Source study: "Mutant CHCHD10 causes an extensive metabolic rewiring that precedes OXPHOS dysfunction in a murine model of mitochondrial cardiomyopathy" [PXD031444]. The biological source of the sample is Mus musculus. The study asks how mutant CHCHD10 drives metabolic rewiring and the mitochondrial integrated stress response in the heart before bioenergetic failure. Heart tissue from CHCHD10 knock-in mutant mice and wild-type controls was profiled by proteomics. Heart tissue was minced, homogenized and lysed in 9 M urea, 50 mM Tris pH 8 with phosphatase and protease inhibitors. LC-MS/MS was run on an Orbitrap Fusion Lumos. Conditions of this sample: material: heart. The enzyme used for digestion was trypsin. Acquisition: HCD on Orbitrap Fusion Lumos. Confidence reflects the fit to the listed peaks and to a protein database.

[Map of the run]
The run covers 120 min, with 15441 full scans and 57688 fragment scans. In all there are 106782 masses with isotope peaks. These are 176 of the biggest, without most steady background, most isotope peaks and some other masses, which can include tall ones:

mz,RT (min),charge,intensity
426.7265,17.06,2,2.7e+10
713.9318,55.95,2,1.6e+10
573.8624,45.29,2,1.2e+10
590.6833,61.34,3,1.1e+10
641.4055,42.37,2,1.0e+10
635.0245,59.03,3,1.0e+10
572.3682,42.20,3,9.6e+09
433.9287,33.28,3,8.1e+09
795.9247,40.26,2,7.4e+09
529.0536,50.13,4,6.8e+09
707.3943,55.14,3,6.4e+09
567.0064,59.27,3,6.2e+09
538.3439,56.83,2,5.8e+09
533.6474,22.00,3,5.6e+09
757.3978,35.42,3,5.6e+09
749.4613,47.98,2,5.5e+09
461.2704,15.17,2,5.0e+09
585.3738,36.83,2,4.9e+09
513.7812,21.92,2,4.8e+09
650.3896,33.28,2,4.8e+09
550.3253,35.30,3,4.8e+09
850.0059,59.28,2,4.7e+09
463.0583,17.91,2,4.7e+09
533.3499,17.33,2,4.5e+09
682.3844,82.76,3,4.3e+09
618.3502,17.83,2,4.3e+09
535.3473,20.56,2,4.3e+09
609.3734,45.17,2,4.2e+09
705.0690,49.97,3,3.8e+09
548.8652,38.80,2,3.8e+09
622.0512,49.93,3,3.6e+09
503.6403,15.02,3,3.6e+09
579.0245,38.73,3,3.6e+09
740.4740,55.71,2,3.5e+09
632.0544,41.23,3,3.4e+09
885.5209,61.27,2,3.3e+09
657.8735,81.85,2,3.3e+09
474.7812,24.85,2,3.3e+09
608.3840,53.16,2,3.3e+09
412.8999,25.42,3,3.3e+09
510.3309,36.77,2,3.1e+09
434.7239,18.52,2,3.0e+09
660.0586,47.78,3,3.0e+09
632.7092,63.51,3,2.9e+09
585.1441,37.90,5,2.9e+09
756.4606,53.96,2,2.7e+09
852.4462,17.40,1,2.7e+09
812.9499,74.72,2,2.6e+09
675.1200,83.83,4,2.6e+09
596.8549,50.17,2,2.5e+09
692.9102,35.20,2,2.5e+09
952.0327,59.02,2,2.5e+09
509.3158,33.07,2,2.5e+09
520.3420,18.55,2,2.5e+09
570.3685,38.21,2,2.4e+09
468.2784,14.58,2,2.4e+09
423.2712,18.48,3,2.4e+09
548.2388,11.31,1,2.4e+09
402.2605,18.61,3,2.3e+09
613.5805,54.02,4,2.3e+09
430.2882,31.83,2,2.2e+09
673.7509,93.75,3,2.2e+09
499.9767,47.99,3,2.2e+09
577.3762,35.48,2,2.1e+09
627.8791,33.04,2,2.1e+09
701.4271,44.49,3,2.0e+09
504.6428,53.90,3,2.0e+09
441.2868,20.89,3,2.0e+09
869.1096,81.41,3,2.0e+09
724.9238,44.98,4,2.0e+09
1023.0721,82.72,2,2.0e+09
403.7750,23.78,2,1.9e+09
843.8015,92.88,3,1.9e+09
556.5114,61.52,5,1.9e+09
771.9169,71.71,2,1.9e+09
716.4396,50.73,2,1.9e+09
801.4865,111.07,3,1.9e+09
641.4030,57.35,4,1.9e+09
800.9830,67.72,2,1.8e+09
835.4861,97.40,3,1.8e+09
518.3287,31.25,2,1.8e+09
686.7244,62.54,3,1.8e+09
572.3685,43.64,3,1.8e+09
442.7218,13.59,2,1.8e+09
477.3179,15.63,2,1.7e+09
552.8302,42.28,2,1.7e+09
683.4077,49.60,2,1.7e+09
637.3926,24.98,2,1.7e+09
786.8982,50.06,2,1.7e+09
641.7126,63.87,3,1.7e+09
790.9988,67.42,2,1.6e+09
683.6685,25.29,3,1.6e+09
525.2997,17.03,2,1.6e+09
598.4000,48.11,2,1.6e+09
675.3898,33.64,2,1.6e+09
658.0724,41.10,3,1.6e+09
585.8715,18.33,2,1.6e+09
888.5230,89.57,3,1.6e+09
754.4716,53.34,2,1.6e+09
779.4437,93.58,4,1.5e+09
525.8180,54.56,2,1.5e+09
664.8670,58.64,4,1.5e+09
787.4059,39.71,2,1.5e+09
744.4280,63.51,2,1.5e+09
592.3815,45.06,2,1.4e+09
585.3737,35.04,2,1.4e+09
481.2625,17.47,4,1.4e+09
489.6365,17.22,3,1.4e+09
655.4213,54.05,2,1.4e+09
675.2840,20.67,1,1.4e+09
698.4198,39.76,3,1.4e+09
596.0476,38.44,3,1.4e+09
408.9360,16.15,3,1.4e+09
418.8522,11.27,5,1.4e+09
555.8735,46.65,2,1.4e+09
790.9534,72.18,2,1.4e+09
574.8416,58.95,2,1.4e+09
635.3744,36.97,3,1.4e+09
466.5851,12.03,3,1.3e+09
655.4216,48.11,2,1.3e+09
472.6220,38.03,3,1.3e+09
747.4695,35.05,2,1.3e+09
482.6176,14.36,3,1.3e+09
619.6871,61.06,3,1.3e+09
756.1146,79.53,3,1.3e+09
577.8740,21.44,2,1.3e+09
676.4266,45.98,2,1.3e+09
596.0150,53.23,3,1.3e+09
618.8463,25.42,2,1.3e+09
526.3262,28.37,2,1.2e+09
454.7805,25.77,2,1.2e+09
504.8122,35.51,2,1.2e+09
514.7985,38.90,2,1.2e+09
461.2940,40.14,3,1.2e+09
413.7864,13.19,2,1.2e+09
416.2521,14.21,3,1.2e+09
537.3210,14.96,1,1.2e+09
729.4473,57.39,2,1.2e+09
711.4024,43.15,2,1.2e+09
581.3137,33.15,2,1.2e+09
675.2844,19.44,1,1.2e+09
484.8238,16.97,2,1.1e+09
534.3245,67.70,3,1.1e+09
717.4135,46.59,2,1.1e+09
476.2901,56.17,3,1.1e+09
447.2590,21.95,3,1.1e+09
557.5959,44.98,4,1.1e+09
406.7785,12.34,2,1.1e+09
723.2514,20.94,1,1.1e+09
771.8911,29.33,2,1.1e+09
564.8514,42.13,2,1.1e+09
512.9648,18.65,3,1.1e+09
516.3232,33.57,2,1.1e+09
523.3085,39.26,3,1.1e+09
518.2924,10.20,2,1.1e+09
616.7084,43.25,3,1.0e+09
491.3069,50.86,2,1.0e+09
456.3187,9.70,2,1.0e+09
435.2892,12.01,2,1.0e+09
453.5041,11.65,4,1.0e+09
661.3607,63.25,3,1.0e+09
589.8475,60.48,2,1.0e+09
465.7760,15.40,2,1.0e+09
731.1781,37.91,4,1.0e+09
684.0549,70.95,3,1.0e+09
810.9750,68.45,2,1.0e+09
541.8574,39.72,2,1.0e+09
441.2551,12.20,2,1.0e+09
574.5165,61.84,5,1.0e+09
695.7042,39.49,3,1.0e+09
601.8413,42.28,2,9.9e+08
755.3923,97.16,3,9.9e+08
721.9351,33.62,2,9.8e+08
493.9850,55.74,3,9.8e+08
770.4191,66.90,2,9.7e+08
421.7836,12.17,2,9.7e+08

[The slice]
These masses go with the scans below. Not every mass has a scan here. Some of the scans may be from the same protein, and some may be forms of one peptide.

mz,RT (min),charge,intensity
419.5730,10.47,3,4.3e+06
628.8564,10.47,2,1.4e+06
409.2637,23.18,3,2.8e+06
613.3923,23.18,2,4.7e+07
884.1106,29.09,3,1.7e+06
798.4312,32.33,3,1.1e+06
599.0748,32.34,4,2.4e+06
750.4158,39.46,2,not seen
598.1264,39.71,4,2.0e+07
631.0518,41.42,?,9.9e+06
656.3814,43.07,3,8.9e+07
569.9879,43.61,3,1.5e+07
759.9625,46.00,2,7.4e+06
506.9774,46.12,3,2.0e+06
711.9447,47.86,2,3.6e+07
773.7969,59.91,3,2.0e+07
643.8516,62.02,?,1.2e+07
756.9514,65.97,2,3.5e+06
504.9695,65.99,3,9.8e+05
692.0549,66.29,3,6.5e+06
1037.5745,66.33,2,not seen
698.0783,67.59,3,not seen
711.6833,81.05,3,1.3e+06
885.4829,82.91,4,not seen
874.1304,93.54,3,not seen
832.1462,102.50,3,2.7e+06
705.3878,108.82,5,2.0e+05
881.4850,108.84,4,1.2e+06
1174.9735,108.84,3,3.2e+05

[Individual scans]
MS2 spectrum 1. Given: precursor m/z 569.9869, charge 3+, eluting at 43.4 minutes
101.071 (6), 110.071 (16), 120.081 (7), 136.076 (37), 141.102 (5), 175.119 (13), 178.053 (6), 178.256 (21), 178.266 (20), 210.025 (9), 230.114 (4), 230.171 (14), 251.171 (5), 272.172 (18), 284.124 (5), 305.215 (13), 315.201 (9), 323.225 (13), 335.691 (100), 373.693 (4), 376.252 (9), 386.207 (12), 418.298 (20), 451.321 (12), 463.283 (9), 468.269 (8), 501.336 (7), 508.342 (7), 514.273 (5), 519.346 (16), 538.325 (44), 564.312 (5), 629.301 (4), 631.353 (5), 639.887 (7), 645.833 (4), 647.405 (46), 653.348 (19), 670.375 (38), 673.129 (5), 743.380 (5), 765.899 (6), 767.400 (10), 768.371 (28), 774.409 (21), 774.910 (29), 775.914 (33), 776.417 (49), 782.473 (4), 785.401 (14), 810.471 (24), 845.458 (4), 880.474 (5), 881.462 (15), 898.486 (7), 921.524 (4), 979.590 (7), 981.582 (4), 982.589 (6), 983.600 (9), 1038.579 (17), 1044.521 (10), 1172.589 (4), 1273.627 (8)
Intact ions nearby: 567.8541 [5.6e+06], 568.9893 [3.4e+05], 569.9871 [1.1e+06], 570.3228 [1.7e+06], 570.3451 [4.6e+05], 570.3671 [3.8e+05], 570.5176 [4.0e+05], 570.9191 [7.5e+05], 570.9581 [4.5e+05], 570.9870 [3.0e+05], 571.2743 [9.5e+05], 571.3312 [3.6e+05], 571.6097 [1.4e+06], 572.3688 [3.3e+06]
Peak identities:
175.12 y1 +R
272.17 y2 +P
670.38 y6
335.69 y6(2+)
785.40 y7 +D
898.49 y8 +I
645.83 y11(2+) +TQY
418.30 b1 +(tmtpro)-L
519.35 b2 +T
647.41 b3 +Q
810.47 b4 +Y
1038.58 b6 +ID
468.27 y4-17
653.35 y6-17
768.37 y7-17
880.47 y8-18
881.46 y8-17
1044.52 y9-17
1172.59 y10-17
1273.63 y11-17
501.34 b2-18
782.47 a4
564.31 precursor-17(3+)
230.11 int(TQ)
101.07 Q immonium
136.08 Y immonium
305.22 intact tag
Ranked matches:
1. (tmtpro)-LTQYIDGQGRPR [high]

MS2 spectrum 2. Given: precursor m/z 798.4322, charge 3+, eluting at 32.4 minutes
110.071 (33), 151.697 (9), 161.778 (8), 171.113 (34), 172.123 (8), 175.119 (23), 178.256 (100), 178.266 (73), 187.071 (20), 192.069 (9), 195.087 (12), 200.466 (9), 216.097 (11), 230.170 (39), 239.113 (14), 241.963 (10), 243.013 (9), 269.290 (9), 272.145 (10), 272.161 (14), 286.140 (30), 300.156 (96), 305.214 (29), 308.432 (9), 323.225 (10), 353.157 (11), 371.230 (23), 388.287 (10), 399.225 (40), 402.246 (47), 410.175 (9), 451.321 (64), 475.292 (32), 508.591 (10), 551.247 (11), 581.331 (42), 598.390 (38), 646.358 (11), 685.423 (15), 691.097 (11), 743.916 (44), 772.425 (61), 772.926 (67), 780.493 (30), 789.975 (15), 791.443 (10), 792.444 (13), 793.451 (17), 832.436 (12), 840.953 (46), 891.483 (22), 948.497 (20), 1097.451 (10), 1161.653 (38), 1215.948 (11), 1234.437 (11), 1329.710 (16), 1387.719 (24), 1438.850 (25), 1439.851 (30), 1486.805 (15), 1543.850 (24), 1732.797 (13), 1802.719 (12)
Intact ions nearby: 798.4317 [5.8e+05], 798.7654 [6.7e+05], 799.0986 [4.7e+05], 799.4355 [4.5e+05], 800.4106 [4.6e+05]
Peak identities:
175.12 y1 +R
402.25 y3 +NI
475.29 y5(2+) +K(tmtpro)D
1161.65 y7 +PD
581.33 y7(2+)
1486.81 y10 +PVE
743.92 y10(2+)
1543.85 y11 +G
772.43 y11(2+)
840.95 y12(2+) +H
891.48 y13(2+) +T
948.50 y14(2+) +N
171.11 b2 +LG
300.16 b3 +E
399.23 b4 +V
832.44 b8-18
272.16 a3
371.23 a4
187.07 int(GE)
195.09 int(HG)
216.10 int(NT)
239.11 int(TH)
286.14 int(GEV)
353.16 int(NTH)
110.07 H immonium
305.21 intact tag
772.93 y11(2+) iso1
Ranked matches:
1. LGEVVNTHGPVEPDK(tmtpro)DNIR [high]

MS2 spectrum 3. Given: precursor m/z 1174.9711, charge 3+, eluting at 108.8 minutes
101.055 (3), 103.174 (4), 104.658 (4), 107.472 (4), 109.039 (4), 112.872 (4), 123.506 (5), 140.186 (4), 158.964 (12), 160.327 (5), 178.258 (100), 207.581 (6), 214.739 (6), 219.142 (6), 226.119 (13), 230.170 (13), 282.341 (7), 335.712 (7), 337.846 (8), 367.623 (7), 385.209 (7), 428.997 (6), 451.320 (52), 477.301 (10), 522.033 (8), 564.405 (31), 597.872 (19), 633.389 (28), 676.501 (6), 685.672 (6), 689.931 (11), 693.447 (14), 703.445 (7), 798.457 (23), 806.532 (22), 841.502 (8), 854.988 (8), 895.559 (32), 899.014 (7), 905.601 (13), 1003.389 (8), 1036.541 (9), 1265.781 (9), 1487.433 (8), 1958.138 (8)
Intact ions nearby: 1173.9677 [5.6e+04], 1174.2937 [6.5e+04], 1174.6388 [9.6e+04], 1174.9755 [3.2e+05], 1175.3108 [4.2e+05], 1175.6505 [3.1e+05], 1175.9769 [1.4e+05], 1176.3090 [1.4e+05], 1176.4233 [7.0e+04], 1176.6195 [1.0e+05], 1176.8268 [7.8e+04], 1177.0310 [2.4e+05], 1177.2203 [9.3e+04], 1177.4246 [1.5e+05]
Peak identities:
451.32 y1 +K(tmtpro)
564.41 y2 +L
693.45 y3 +E
806.53 y4 +L
905.60 y5 +V
477.30 b3(2+) +(tmtpro)-TK(tmtpro)D
597.87 b5(2+) +LQ
1265.78 b6 +A
633.39 b6(2+)
689.93 b7(2+) +I
798.46 b9(2+) +C(cam)G
Ranked matches:
1. (tmtpro)-TK(tmtpro)DLQAIC(cam)GLSC(cam)DELSSMVLELK(tmtpro) [high]

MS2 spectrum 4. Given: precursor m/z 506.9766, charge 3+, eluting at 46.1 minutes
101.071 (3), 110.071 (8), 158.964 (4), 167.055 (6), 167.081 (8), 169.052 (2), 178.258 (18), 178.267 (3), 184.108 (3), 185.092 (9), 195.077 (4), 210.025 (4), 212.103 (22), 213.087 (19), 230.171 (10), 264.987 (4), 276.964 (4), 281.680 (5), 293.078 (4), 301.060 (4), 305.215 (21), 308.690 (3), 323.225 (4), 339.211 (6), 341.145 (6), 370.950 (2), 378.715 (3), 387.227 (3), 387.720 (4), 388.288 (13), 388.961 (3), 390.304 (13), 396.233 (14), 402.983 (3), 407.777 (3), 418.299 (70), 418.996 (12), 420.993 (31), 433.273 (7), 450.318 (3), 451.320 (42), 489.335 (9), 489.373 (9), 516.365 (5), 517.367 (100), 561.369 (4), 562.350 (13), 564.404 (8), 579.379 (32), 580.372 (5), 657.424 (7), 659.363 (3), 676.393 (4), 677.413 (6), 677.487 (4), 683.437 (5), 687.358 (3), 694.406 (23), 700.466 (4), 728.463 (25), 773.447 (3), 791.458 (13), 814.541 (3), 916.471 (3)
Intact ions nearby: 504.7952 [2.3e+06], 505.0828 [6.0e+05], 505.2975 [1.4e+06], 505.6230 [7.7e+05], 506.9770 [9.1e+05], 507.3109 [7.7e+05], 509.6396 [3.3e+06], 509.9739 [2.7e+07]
Peak identities:
451.32 y1 +K(tmtpro)
579.38 y2 +Q
694.41 y3 +D
791.46 y4 +P
396.23 y4(2+)
418.30 b1 +(tmtpro)-L
517.37 b2 +V
728.46 b4 +PN
561.37 y2-18
562.35 y2-17
281.68 y2-17(2+)
676.39 y3-18
773.45 y4-18
387.23 y4-18(2+)
387.72 y4-17(2+)
390.30 a1
489.37 a2
700.47 a4
184.11 int(PN-28)
185.09 int(PD-28)
212.10 int(PN)
213.09 int(PD)
341.15 int(PDQ)
101.07 Q immonium
305.22 intact tag
Ranked matches:
1. (tmtpro)-LVPNPDQK(tmtpro) [high]

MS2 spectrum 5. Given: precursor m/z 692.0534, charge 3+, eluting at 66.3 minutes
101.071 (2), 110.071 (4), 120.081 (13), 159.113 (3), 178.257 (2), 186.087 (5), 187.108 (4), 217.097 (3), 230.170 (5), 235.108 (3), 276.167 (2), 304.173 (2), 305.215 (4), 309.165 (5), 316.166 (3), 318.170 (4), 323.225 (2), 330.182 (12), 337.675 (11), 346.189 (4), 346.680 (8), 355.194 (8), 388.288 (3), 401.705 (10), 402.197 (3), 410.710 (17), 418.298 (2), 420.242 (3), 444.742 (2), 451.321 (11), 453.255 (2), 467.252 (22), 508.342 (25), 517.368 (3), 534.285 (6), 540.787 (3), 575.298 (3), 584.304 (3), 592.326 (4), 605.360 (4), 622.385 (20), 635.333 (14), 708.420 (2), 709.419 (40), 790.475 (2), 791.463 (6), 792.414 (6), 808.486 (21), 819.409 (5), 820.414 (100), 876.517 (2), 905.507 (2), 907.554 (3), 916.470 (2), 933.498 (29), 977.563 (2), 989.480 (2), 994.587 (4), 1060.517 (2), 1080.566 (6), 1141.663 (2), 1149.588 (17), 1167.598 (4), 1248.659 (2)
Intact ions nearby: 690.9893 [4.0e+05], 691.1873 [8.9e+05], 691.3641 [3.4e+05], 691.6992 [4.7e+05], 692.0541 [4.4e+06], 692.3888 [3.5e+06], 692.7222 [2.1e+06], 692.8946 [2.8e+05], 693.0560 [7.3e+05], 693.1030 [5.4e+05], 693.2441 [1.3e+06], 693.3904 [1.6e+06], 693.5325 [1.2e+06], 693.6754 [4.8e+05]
Peak identities:
451.32 y1 +K(tmtpro)
508.34 y2 +G
622.39 y3 +N
709.42 y4 +S
808.49 y5 +V
907.55 y6 +V
994.59 y7 +S
1141.66 y8 +F
420.24 b1 +(tmtpro)-D
534.29 b2 +N
635.33 b3 +T
820.41 b5 +GQ
933.50 b6 +I
1080.57 b7 +F
1167.60 b8 +S
605.36 y3-17
790.48 y5-18
791.46 y5-17
977.56 y7-17
916.47 b6-17
1149.59 b8-18
1248.66 b9-18
792.41 a5
905.51 a6
159.11 int(SV-28)
186.09 int(GQ)
187.11 int(SV)
217.10 int(FS-18)
235.11 int(FS)
101.07 Q immonium
120.08 F immonium
305.22 intact tag
Ranked matches:
1. (tmtpro)-DNTGQIFSVVSNGK(tmtpro) [high]

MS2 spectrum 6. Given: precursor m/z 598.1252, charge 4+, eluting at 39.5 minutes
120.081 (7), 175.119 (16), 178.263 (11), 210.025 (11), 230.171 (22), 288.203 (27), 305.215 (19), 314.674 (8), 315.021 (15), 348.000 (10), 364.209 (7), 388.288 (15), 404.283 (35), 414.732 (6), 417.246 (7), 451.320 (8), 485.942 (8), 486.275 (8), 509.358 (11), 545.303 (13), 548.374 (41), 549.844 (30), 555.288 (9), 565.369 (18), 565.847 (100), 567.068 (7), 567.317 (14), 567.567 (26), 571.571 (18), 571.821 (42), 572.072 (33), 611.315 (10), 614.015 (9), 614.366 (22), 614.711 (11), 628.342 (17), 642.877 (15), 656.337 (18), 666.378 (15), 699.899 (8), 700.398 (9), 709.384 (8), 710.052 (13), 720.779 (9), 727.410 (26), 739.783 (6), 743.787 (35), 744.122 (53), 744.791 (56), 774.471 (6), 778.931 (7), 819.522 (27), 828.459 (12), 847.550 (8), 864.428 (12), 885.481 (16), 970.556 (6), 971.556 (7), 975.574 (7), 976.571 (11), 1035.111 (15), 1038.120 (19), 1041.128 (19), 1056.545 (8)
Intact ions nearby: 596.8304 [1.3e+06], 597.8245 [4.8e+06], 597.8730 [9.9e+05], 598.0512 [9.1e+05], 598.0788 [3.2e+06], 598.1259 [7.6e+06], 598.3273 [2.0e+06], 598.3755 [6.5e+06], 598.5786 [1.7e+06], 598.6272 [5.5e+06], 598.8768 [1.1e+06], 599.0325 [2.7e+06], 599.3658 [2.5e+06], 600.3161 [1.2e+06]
Peak identities:
451.32 y1 +K(tmtpro)
548.37 y2 +P
509.36 y5(3+) +K(tmtpro)LK(tmtpro)
404.28 b1 +(tmtpro)-V
864.43 b5
614.71 b8(3+) +K(tmtpro)LK(tmtpro)
305.22 intact tag
Ranked matches:
1. (tmtpro)-VSEEDK(tmtpro)LK(tmtpro)PK(tmtpro) [fairly high]

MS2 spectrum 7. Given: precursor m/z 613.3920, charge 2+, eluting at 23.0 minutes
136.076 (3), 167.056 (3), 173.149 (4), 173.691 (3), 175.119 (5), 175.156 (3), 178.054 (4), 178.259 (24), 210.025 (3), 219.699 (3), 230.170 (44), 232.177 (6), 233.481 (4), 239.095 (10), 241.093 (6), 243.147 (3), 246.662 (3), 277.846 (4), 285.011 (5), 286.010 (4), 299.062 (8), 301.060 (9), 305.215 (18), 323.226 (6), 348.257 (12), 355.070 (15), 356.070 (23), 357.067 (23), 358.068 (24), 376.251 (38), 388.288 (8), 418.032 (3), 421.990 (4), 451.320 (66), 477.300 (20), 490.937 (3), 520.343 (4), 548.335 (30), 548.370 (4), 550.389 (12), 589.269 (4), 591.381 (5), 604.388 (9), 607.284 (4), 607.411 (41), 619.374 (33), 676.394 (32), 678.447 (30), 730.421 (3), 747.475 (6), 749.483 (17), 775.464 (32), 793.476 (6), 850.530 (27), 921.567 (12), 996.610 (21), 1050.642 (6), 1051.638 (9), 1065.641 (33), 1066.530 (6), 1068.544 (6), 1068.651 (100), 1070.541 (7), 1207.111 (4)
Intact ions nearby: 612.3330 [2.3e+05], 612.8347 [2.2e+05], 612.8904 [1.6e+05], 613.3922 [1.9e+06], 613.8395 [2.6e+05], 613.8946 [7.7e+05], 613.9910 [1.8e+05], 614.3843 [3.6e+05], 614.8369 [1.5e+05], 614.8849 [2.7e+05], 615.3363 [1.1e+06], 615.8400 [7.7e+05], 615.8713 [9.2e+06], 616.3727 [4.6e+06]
Peak identities:
451.32 y1 +K(tmtpro)
550.39 y2 +V
607.41 y3 +G
678.45 y4 +A
749.48 y5 +A
850.53 y6 +T
376.25 b1 +(tmtpro)-A
477.30 b2 +T
548.34 b3 +A
619.37 b4 +A
676.39 b5 +G
775.46 b6 +V
348.26 a1
520.34 a3
591.38 a4
604.39 precursor-18(2+)
305.22 intact tag
Ranked matches:
1. (tmtpro)-ATAAGVK(tmtpro) [high]

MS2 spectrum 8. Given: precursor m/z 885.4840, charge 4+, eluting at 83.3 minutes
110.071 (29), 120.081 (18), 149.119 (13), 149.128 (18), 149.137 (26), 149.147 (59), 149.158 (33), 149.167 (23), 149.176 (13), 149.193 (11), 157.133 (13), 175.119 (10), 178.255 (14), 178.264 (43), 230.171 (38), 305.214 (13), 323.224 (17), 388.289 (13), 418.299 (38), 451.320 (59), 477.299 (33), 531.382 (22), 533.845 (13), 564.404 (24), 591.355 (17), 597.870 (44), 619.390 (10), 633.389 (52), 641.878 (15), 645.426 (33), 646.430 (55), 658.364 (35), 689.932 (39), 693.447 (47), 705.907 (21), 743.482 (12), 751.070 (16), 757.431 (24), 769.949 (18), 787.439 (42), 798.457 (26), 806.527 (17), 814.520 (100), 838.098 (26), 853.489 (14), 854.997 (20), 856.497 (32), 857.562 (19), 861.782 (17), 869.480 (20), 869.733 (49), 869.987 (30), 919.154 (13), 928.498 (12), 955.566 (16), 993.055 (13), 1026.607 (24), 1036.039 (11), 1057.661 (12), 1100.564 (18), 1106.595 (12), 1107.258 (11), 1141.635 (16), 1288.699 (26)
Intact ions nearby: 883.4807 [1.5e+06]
Compared with scan 3, the neutral mass is about 16.02 Da heavier. The peaks in common include scan 3's b5(2+), b6(2+), b7(2+), b9(2+), y1, y2, y3 and y4.
Peak identities:
451.32 y1 +K(tmtpro)
564.40 y2 +L
693.45 y3 +E
806.53 y4 +L
477.30 b3(2+) +(tmtpro)-TK(tmtpro)D
533.85 b4(2+) +L
597.87 b5(2+) +Q
633.39 b6(2+) +A
689.93 b7(2+) +I
769.95 b8(2+) +C(cam)
798.46 b9(2+) +G
855.00 b10(2+) +L
1036.04 b13(2+) +SC(cam)D
1100.56 b14(2+) +E
869.48 precursor-64(4+)
305.21 intact tag
869.73 precursor-64(4+) iso1
869.99 precursor-64(4+) iso2
Ranked matches:
1. (tmtpro)-TK(tmtpro)DLQAIC(cam)GLSC(cam)DELSSM(ox)VLELK(tmtpro) [high]

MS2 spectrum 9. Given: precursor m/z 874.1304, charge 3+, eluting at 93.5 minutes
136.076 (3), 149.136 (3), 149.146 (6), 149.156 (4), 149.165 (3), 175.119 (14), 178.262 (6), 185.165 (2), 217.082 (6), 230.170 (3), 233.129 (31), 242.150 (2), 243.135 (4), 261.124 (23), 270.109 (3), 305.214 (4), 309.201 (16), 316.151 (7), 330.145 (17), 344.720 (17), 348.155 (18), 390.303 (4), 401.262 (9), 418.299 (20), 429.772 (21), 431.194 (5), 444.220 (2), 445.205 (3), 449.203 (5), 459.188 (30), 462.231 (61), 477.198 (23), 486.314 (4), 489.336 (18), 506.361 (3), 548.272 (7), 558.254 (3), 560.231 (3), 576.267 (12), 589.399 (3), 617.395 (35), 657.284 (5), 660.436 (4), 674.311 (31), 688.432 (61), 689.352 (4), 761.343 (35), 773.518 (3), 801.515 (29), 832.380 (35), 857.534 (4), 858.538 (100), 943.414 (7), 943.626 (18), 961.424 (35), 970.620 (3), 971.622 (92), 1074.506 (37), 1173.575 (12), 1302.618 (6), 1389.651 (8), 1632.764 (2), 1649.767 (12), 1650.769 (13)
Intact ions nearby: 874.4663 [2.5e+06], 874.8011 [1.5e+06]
Peak identities:
175.12 y1 +R
462.23 y4 +GTE
674.31 y6 +PD
761.34 y7 +S
832.38 y8 +A
961.42 y9 +E
1074.51 y10 +I
1173.58 y11 +V
1302.62 y12 +E
1389.65 y13 +S
1649.77 y15 +PY
418.30 b1 +(tmtpro)-L
489.34 b2 +A
617.40 b3 +Q
688.43 b4 +A
801.52 b5 +L
858.54 b6 +G
971.62 b7 +L
444.22 y4-18
445.21 y4-17
560.23 y5-17
657.28 y6-17
943.41 y9-18
390.30 a1
589.40 a3
660.44 a4
773.52 a5
943.63 a7
217.08 int(SE)
233.13 int(PY-28)
242.15 int(ALG)
243.14 int(IE)
261.12 int(PY)
270.11 int(PDG)
316.15 int(SEV)
330.15 int(PYS-18)
348.16 int(PYS)
477.20 int(PYSE)
576.27 int(PYSEV)
689.35 int(PYSEVI)
136.08 Y immonium
305.21 intact tag
1650.77 y15 iso1
Ranked matches:
1. (tmtpro)-LAQALGLPYSEVIEASPDGTER [high]

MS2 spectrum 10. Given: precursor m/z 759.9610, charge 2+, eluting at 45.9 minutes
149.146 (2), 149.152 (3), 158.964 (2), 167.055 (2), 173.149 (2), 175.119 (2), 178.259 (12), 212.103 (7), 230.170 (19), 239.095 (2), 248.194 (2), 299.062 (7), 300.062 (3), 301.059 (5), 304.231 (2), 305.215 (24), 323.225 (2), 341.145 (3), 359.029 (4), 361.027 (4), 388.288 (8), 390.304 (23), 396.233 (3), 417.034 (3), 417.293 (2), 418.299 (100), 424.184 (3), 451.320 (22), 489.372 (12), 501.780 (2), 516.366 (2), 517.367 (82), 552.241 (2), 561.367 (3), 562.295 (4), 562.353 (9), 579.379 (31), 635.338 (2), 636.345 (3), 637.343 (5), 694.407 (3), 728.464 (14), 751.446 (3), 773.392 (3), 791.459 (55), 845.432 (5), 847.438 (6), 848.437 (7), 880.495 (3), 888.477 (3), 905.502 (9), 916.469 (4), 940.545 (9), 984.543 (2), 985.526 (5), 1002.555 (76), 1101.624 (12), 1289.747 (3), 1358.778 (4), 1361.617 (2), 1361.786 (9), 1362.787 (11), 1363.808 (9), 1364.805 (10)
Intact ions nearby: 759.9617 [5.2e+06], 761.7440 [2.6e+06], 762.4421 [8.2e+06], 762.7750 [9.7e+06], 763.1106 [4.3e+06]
Same neutral mass as scan 4, at another charge and at about the same time. Recurring here: that scan's b1, b2, b4, y1, y2, y3, y4 and y4(2+).
Peak identities:
451.32 y1 +K(tmtpro)
579.38 y2 +Q
694.41 y3 +D
791.46 y4 +P
396.23 y4(2+)
905.50 y5 +N
1002.56 y6 +P
501.78 y6(2+)
1101.62 y7 +V
418.30 b1 +(tmtpro)-L
517.37 b2 +V
728.46 b4 +PN
940.55 b6 +PD
561.37 y2-18
562.35 y2-17
888.48 y5-17
984.54 y6-18
985.53 y6-17
390.30 a1
489.37 a2
751.45 precursor-17(2+)
212.10 int(PN)
341.15 int(PDQ)
424.18 int(PNPD)
552.24 int(PNPDQ)
305.22 intact tag
Ranked matches:
1. (tmtpro)-LVPNPDQK(tmtpro) [high]

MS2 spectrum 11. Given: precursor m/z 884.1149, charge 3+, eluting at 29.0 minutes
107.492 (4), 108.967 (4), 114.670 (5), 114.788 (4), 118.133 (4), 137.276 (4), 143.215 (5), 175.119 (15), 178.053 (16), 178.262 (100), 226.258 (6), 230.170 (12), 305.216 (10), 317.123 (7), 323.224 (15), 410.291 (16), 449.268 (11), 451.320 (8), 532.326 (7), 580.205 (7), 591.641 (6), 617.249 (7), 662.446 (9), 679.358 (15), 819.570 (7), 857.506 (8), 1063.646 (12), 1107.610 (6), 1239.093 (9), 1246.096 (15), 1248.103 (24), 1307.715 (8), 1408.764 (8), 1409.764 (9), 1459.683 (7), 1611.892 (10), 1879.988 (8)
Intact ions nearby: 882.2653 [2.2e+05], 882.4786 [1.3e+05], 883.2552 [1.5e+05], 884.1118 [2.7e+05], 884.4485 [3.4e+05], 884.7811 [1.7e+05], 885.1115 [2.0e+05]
Peak identities:
175.12 y1 +R
819.57 y4 +LK(tmtpro)V
410.29 y4(2+)
1063.65 y6 +ED
532.33 y6(2+)
1307.72 y8 +ED
1408.76 y9 +T
449.27 b2 +(tmtpro)-GS
679.36 b4 +TE
305.22 intact tag
1409.76 y9 iso1
Ranked matches:
1. (tmtpro)-GSTESC(cam)NTTTEDEDLK(tmtpro)VR [fairly high]

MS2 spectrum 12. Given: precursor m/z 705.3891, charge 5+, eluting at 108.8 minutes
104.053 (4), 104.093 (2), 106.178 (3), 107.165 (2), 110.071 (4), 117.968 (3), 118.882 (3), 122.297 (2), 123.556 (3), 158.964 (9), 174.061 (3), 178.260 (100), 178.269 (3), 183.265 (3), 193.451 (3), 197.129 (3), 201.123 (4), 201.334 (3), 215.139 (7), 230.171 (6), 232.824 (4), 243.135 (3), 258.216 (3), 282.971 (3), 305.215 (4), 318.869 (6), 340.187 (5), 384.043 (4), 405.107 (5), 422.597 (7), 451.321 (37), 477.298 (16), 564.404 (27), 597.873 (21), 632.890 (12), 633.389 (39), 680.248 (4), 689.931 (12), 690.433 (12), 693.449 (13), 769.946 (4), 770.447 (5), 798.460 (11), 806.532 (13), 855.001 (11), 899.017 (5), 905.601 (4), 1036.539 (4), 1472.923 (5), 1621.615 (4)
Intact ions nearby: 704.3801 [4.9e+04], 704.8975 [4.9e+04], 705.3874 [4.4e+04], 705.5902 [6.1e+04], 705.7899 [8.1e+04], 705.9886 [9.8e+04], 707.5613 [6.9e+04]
The same neutral mass as scan 3, at another charge and at about the same time. Shared peaks include that scan's b6(2+), b7(2+), b9(2+), y1, y2, y3, y4 and y5.
Peak identities:
451.32 y1 +K(tmtpro)
564.40 y2 +L
693.45 y3 +E
806.53 y4 +L
905.60 y5 +V
477.30 b3(2+) +(tmtpro)-TK(tmtpro)D
597.87 b5(2+) +LQ
633.39 b6(2+) +A
689.93 b7(2+) +I
769.95 b8(2+) +C(cam)
798.46 b9(2+) +G
855.00 b10(2+) +L
201.12 int(LS)
215.14 int(EL-28)
243.14 int(EL)
405.11 int(C(cam)DE)
104.05 M immonium
305.22 intact tag
690.43 b7(2+) iso1
770.45 b8(2+) iso1
Ranked matches:
1. (tmtpro)-TK(tmtpro)DLQAIC(cam)GLSC(cam)DELSSMVLELK(tmtpro) [high]

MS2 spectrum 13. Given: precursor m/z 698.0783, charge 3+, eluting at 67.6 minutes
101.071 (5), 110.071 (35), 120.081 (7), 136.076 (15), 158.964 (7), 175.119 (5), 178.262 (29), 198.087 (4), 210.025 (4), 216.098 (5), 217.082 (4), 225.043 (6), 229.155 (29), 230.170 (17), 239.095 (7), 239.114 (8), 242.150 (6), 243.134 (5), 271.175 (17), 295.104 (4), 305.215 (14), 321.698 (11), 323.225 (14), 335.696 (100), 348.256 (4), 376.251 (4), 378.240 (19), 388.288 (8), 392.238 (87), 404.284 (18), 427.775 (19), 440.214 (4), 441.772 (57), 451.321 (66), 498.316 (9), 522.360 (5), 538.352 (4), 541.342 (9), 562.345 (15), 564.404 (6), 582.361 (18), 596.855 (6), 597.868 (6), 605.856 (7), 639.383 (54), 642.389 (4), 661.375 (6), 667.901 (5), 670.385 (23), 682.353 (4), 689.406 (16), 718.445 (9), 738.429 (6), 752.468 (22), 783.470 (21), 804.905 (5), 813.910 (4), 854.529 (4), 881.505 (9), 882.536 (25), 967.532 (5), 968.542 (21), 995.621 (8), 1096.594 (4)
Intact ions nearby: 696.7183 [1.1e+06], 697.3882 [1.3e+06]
Peak identities:
451.32 y1 +K(tmtpro)
582.36 y2 +M
639.38 y3 +G
752.47 y4 +L
881.51 y5 +E
968.54 y6 +S
1096.59 y7 +Q
404.28 b1 +(tmtpro)-V
541.34 b2 +H
271.18 b2(2+)
670.39 b3 +E
335.70 b3(2+)
783.47 b4 +L
392.24 b4(2+)
882.54 b5 +V
441.77 b5(2+)
995.62 b6 +L
498.32 b6(2+)
562.35 b7(2+) +Q
605.86 b8(2+) +S
596.86 b8-18(2+)
661.38 b9-18(2+)
642.39 a3
198.09 int(QS-18)
216.10 int(QS)
217.08 int(SE)
242.15 int(LQ)
243.13 int(EL)
101.07 Q immonium
110.07 H immonium
305.22 intact tag
Ranked matches:
1. (tmtpro)-VHELVLQSELGMK(tmtpro) as its M+1 isotope [high]

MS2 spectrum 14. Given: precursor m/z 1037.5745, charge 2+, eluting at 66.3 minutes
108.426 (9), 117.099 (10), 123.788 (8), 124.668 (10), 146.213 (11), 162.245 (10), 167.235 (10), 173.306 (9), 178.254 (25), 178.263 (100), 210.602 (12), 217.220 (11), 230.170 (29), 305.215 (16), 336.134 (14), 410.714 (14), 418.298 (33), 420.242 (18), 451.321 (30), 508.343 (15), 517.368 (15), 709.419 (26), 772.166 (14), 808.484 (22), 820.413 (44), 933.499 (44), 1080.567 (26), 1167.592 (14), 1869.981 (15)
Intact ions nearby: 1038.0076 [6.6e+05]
Same neutral mass as scan 5, at another charge and at about the same time. The peaks in common include scan 5's b5, b6, b7, b8, y1, y2, y4 and y5.
Peak identities:
451.32 y1 +K(tmtpro)
508.34 y2 +G
709.42 y4 +SN
808.48 y5 +V
420.24 b1 +(tmtpro)-D
820.41 b5
933.50 b6 +I
1080.57 b7 +F
1167.59 b8 +S
305.22 intact tag
Ranked matches:
1. (tmtpro)-DNTGQIFSVVSNGK(tmtpro) [high]

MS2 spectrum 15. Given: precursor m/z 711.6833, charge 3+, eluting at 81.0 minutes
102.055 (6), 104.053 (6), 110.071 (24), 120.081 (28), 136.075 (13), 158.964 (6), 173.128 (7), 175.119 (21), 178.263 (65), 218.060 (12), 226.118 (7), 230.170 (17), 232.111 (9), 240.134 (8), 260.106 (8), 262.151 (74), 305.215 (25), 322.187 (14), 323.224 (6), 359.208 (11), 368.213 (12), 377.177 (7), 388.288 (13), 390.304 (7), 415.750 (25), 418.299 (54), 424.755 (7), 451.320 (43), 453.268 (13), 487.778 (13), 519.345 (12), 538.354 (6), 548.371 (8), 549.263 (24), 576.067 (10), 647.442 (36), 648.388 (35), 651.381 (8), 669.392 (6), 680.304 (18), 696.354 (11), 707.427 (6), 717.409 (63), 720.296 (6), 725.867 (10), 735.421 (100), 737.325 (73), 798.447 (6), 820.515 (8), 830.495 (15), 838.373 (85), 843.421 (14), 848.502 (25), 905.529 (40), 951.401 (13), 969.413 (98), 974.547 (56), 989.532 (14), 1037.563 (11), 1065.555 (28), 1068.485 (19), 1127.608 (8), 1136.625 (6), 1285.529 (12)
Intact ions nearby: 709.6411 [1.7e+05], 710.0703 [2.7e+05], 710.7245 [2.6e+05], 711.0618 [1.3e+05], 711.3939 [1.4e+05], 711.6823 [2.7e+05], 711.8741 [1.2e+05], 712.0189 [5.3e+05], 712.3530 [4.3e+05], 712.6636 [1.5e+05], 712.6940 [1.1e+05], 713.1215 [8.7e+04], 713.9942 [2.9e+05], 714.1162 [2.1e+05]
Peak identities:
175.12 y1 +R
262.15 y2 +S
377.18 y3 +D
549.26 y5 +TA
680.30 y6 +M
737.33 y7 +G
838.37 y8 +T
969.41 y9 +M
1068.49 y10 +V
1285.53 y12 +GC(cam)
418.30 b1 +(tmtpro)-I
519.35 b2 +T
648.39 b3 +E
735.42 b4 +S
848.50 b5 +I
905.53 b6 +G
1065.56 b7 +C(cam)
720.30 y7-17
951.40 y9-18
717.41 b4-18
830.50 b5-18
390.30 a1
707.43 a4
820.52 a5
1037.56 a7
218.06 int(GC(cam))
232.11 int(C(cam)V-28)
260.11 int(C(cam)V)
102.06 E immonium
104.05 M immonium
305.22 intact tag
Ranked matches:
1. (tmtpro)-ITESIGC(cam)VMTGMTADSR [high]

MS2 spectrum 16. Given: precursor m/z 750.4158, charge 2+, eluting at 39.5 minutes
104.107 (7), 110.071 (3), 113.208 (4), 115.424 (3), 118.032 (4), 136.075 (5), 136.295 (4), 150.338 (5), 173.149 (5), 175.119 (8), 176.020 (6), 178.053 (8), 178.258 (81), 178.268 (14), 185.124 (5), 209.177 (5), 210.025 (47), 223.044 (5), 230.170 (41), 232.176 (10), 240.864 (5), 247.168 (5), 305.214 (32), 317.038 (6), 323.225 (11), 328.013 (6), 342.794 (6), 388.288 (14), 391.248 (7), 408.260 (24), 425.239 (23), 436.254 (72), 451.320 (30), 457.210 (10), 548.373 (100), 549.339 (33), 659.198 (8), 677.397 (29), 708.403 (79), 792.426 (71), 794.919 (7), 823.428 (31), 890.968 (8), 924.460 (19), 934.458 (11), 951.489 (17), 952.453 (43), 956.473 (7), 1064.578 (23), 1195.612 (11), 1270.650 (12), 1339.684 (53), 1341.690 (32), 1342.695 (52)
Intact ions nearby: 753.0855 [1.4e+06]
Peak identities:
451.32 y1 +K(tmtpro)
548.37 y2 +P
708.40 y3 +C(cam)
823.43 y4 +D
951.49 y5 +Q
1064.58 y6 +L
436.25 b1 +(tmtpro)-M
549.34 b2 +L
677.40 b3 +Q
792.43 b4 +D
952.45 b5 +C(cam)
408.26 a1
924.46 a5
305.21 intact tag
Ranked matches:
1. (tmtpro)-MLQDC(cam)PK(tmtpro) [high]

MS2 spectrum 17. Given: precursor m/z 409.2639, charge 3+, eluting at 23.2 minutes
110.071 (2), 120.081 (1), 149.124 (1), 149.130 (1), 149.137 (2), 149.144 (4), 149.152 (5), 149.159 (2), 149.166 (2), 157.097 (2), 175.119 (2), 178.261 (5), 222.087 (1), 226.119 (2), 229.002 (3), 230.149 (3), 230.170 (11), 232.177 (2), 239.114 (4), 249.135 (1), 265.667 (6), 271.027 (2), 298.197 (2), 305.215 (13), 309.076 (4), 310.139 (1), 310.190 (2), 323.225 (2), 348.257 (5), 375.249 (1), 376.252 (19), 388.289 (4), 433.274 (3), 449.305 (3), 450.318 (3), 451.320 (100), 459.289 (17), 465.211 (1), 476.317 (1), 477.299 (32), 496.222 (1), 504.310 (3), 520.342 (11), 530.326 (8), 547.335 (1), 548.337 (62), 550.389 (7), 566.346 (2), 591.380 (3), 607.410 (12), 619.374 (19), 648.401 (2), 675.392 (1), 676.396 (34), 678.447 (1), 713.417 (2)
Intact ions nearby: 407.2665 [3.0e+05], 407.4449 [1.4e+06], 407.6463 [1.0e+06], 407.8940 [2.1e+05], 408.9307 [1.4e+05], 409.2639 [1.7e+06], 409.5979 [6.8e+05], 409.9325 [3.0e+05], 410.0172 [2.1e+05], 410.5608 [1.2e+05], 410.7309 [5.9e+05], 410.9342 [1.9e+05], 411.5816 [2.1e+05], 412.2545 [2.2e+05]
The same neutral mass as scan 7, in a different charge state and at about the same time. Shared peaks include scan 7's b2, b3, b4, b5, y1, y2, y3 and y4.
Peak identities:
451.32 y1 +K(tmtpro)
550.39 y2 +V
607.41 y3 +G
678.45 y4 +A
375.25 y5(2+) +A
376.25 b1 +(tmtpro)-A
477.30 b2 +T
548.34 b3 +A
619.37 b4 +A
676.40 b5 +G
459.29 b2-18
530.33 b3-18
348.26 a1
449.31 a2
520.34 a3
591.38 a4
648.40 a5
157.10 int(GV)
305.22 intact tag
Ranked matches:
1. (tmtpro)-ATAAGVK(tmtpro) [high]

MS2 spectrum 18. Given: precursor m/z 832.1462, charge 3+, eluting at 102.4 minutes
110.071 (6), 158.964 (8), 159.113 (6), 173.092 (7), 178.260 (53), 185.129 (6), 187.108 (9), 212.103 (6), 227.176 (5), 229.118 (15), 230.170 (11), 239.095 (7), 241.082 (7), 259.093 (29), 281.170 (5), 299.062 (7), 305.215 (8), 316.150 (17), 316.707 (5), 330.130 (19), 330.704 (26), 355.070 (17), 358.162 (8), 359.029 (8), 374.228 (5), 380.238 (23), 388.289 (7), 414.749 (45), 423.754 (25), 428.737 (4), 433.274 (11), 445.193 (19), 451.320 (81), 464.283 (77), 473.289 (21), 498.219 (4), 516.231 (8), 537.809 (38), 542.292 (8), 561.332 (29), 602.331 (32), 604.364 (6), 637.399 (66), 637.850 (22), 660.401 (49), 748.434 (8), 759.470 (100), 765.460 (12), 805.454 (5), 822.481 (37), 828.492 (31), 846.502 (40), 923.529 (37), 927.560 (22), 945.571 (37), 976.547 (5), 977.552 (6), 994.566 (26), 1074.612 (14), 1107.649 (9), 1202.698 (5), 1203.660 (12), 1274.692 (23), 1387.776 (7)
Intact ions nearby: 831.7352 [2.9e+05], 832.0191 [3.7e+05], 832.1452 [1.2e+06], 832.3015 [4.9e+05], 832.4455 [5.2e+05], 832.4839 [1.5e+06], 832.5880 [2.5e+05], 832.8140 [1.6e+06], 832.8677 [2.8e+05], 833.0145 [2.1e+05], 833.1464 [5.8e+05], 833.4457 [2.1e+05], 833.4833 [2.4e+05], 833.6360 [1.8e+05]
Peak identities:
451.32 y1 +K(tmtpro)
637.40 y2 +W
765.46 y3 +Q
822.48 y4 +G
923.53 y5 +T
994.57 y6 +A
1107.65 y7 +L
433.27 b1 +(tmtpro)-Q
561.33 b2 +Q
660.40 b3 +V
759.47 b4 +V
846.50 b5 +S
945.57 b6 +V
1074.61 b7 +E
1203.66 b8 +E
1274.69 b9 +A
1387.78 b10 +L
748.43 y3-17
805.45 y4-17
976.55 y6-18
828.49 b5-18
927.56 b6-18
159.11 int(VS-28)
173.09 int(AT)
185.13 int(AL)
187.11 int(VS)
227.18 int(LL)
229.12 int(VE)
241.08 int(EE-18)
259.09 int(EE)
316.15 int(SVE)
330.13 int(EEA)
358.16 int(VEE)
445.19 int(SVEE)
305.22 intact tag
977.55 y6-18 iso1
Ranked matches:
1. (tmtpro)-QQVVSVEEALLATGQWK(tmtpro) [high]

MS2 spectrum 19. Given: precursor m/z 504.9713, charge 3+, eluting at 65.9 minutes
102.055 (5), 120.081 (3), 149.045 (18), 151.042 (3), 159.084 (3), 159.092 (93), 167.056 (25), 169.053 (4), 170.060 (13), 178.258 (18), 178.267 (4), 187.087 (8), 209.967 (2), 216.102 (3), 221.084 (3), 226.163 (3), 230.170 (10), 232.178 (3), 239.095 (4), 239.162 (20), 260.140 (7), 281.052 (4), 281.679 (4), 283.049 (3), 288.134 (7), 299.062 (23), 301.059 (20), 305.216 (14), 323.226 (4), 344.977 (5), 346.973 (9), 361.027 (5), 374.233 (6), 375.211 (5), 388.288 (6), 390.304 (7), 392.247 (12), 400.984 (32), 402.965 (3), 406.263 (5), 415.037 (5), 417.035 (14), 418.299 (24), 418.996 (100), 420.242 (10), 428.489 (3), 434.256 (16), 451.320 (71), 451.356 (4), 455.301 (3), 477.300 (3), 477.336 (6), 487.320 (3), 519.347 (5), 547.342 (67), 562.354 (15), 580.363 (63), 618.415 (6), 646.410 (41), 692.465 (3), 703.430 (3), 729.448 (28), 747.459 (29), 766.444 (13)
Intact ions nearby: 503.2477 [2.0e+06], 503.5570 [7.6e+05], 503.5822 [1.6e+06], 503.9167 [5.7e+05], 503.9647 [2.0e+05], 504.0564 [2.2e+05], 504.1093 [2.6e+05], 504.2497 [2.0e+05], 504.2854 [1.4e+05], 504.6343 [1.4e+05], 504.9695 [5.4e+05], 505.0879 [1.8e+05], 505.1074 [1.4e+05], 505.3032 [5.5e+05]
Peak identities:
451.32 y1 +K(tmtpro)
226.16 y1(2+)
580.36 y2 +E
766.44 y3 +W
418.30 b1 +(tmtpro)-L
547.34 b2 +E
646.41 b3 +V
747.46 b4 +T
562.35 y2-18
281.68 y2-18(2+)
375.21 y3-17(2+)
729.45 b4-18
390.30 a1
519.35 a2
618.42 a3
260.14 int(TW-28)
288.13 int(TW)
102.06 E immonium
159.09 W immonium
305.22 intact tag
Ranked matches:
1. (tmtpro)-LEVTWEK(tmtpro) [high]

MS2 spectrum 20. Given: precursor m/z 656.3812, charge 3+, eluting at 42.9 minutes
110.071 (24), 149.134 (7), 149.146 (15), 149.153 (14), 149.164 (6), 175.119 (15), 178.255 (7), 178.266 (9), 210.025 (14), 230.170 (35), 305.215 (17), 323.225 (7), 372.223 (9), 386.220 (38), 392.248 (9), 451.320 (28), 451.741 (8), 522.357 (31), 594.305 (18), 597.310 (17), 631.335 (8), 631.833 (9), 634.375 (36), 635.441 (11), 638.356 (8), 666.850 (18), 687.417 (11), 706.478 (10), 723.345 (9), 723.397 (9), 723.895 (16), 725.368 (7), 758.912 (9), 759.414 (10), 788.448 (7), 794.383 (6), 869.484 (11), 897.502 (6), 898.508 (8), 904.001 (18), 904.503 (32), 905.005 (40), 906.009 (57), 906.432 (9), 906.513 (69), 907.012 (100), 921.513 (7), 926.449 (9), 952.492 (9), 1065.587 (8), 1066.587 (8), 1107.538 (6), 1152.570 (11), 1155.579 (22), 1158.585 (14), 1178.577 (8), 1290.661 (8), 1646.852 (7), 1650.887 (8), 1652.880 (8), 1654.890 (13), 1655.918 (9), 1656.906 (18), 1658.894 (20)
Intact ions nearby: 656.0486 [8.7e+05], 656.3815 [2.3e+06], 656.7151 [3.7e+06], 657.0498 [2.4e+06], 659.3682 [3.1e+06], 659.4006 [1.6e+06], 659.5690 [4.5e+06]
Peak identities: no assignments
Ranked matches: unidentified

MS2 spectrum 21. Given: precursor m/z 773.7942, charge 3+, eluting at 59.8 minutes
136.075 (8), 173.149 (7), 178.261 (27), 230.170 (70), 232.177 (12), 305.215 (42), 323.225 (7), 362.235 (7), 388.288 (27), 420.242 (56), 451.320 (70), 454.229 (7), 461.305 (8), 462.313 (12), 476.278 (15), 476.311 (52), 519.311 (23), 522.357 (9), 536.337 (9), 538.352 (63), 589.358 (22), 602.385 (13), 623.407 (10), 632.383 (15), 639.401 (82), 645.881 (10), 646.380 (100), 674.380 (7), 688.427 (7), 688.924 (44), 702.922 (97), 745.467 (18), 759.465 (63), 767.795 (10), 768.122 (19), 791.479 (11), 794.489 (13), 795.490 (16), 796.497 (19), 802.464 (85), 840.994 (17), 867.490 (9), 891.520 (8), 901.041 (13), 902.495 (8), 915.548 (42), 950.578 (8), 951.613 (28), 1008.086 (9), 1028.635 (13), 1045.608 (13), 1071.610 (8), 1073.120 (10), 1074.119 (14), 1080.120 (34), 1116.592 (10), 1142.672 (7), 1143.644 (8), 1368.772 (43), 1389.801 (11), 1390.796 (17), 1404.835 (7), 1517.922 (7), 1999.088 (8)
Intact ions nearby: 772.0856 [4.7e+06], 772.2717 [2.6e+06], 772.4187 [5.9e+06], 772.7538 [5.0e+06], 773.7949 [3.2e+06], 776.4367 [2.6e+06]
Peak identities:
451.32 y1 +K(tmtpro)
538.35 y2 +S
639.40 y3 +T
802.46 y4 +Y
915.55 y5 +L
1028.64 y6 +L
1142.67 y7 +N
1368.77 y9 +PE
901.04 y10(2+) +K(tmtpro)
950.58 y11(2+) +V
420.24 b1 +(tmtpro)-D
519.31 b2 +V
951.61 b3 +K(tmtpro)
476.31 b3(2+)
589.36 b5(2+) +PE
646.38 b6(2+) +N
1404.84 b7 +L
702.92 b7(2+)
1517.92 b8 +L
759.47 b8(2+)
840.99 b9(2+) +Y
891.52 b10(2+) +T
767.80 precursor-18(3+)
768.12 precursor-17(3+)
454.23 int(PENL)
136.08 Y immonium
305.22 intact tag
Ranked matches:
1. (tmtpro)-DVK(tmtpro)PENLLYTSK(tmtpro) [high]

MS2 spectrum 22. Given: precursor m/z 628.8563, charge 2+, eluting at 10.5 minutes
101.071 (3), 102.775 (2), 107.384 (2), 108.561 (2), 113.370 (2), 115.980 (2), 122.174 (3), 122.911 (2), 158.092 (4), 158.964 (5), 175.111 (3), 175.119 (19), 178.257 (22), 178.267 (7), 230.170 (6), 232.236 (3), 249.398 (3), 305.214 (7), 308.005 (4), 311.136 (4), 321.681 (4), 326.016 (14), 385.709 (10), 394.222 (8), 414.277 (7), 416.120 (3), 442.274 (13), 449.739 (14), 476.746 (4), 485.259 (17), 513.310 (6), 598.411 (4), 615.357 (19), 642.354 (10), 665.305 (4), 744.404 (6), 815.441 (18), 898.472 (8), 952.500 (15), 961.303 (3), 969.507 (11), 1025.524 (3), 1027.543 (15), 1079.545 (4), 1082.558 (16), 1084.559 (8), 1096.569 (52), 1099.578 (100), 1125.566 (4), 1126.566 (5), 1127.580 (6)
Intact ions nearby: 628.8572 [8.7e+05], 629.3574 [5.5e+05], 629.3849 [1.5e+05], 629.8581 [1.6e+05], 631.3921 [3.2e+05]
Peak identities:
175.12 y1 +R
615.36 y5
744.40 y6 +E
815.44 y7 +A
442.27 b1 +(tmtpro)-H
513.31 b2 +A
642.35 b3 +E
385.71 b4(2+) +Q
898.47 b5 +Q
449.74 b5(2+)
969.51 b6 +A
485.26 b6(2+)
158.09 y1-17
476.75 b6-17(2+)
414.28 a1
101.07 Q immonium
305.21 intact tag
Ranked matches:
1. (tmtpro)-HAEQQALR [high]

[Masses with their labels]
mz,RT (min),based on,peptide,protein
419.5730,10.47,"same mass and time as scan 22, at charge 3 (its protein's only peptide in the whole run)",(tmtpro)-HAEQQALR,Carm1 (rests on one peptide)
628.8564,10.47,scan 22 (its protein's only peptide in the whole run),(tmtpro)-HAEQQALR,Carm1 (rests on one peptide)
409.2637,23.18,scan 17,(tmtpro)-ATAAGVK(tmtpro),Psma6
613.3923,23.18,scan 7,(tmtpro)-ATAAGVK(tmtpro),Psma6
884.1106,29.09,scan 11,(tmtpro)-GSTESC(cam)NTTTEDEDLK(tmtpro)VR,Camk2g
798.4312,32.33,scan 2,LGEVVNTHGPVEPDK(tmtpro)DNIR,Nmt1
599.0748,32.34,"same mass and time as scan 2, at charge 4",LGEVVNTHGPVEPDK(tmtpro)DNIR,Nmt1
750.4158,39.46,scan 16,(tmtpro)-MLQDC(cam)PK(tmtpro),Mapkapk2
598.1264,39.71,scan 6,(tmtpro)-VSEEDK(tmtpro)LK(tmtpro)PK(tmtpro),Lars2
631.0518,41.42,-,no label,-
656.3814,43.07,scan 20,no label,-
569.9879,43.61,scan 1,(tmtpro)-LTQYIDGQGRPR,Camk2g (or a close relative)
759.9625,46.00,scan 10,(tmtpro)-LVPNPDQK(tmtpro),Thbs1
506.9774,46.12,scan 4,(tmtpro)-LVPNPDQK(tmtpro),Thbs1
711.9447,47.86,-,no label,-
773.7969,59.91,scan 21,(tmtpro)-DVK(tmtpro)PENLLYTSK(tmtpro),Mapkapk2 (or a close relative)
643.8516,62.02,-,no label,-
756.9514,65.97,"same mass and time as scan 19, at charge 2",(tmtpro)-LEVTWEK(tmtpro),Lars2
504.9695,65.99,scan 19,(tmtpro)-LEVTWEK(tmtpro),Lars2
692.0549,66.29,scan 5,(tmtpro)-DNTGQIFSVVSNGK(tmtpro),Thbs1
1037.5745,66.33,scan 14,(tmtpro)-DNTGQIFSVVSNGK(tmtpro),Thbs1
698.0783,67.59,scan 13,(tmtpro)-VHELVLQSELGMK(tmtpro) as its M+1 isotope,Lars2
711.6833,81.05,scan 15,(tmtpro)-ITESIGC(cam)VMTGMTADSR,Psma6
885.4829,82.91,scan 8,(tmtpro)-TK(tmtpro)DLQAIC(cam)GLSC(cam)DELSSM(ox)VLELK(tmtpro),Thbs1
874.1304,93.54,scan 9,(tmtpro)-LAQALGLPYSEVIEASPDGTER,Lars2
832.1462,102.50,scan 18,(tmtpro)-QQVVSVEEALLATGQWK(tmtpro),Thbs1
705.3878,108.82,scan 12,(tmtpro)-TK(tmtpro)DLQAIC(cam)GLSC(cam)DELSSMVLELK(tmtpro),Thbs1
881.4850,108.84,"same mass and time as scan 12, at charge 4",(tmtpro)-TK(tmtpro)DLQAIC(cam)GLSC(cam)DELSSMVLELK(tmtpro),Thbs1
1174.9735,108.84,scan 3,(tmtpro)-TK(tmtpro)DLQAIC(cam)GLSC(cam)DELSSMVLELK(tmtpro),Thbs1

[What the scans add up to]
- Scans 1 and 11: 2 peptides of Calcium/calmodulin-dependent protein kinase type II subunit gamma (Camk2g, Q923T9). These scans cover residues 380-397 and 485-496 of its 529 residues. 1 of the peptides could also come from a close relative.
- Scans 3, 4, 5, 8, 10, 12, 14 and 18: 4 peptides of Thrombospondin-1 (Thbs1, P35441). These scans cover residues 111-124, 138-154, 263-285 and 912-919 of its 1170 residues.
- Scans 6, 9, 13 and 19: 4 peptides of Probable leucine--tRNA ligase, mitochondrial (Lars2, Q8VDC0). These scans cover residues 73-82, 385-406, 632-638 and 865-877 of its 902 residues.
- Scans 7, 15 and 17: 2 peptides of Proteasome subunit alpha type-6 (Psma6, Q9QUM9). These scans cover residues 72-88 and 165-171 of its 246 residues.
- Scans 16 and 21: 2 peptides of MAP kinase-activated protein kinase 2 (Mapkapk2, P49138). These scans cover residues 80-86 and 172-183 of its 386 residues. 1 of the peptides could also come from a close relative.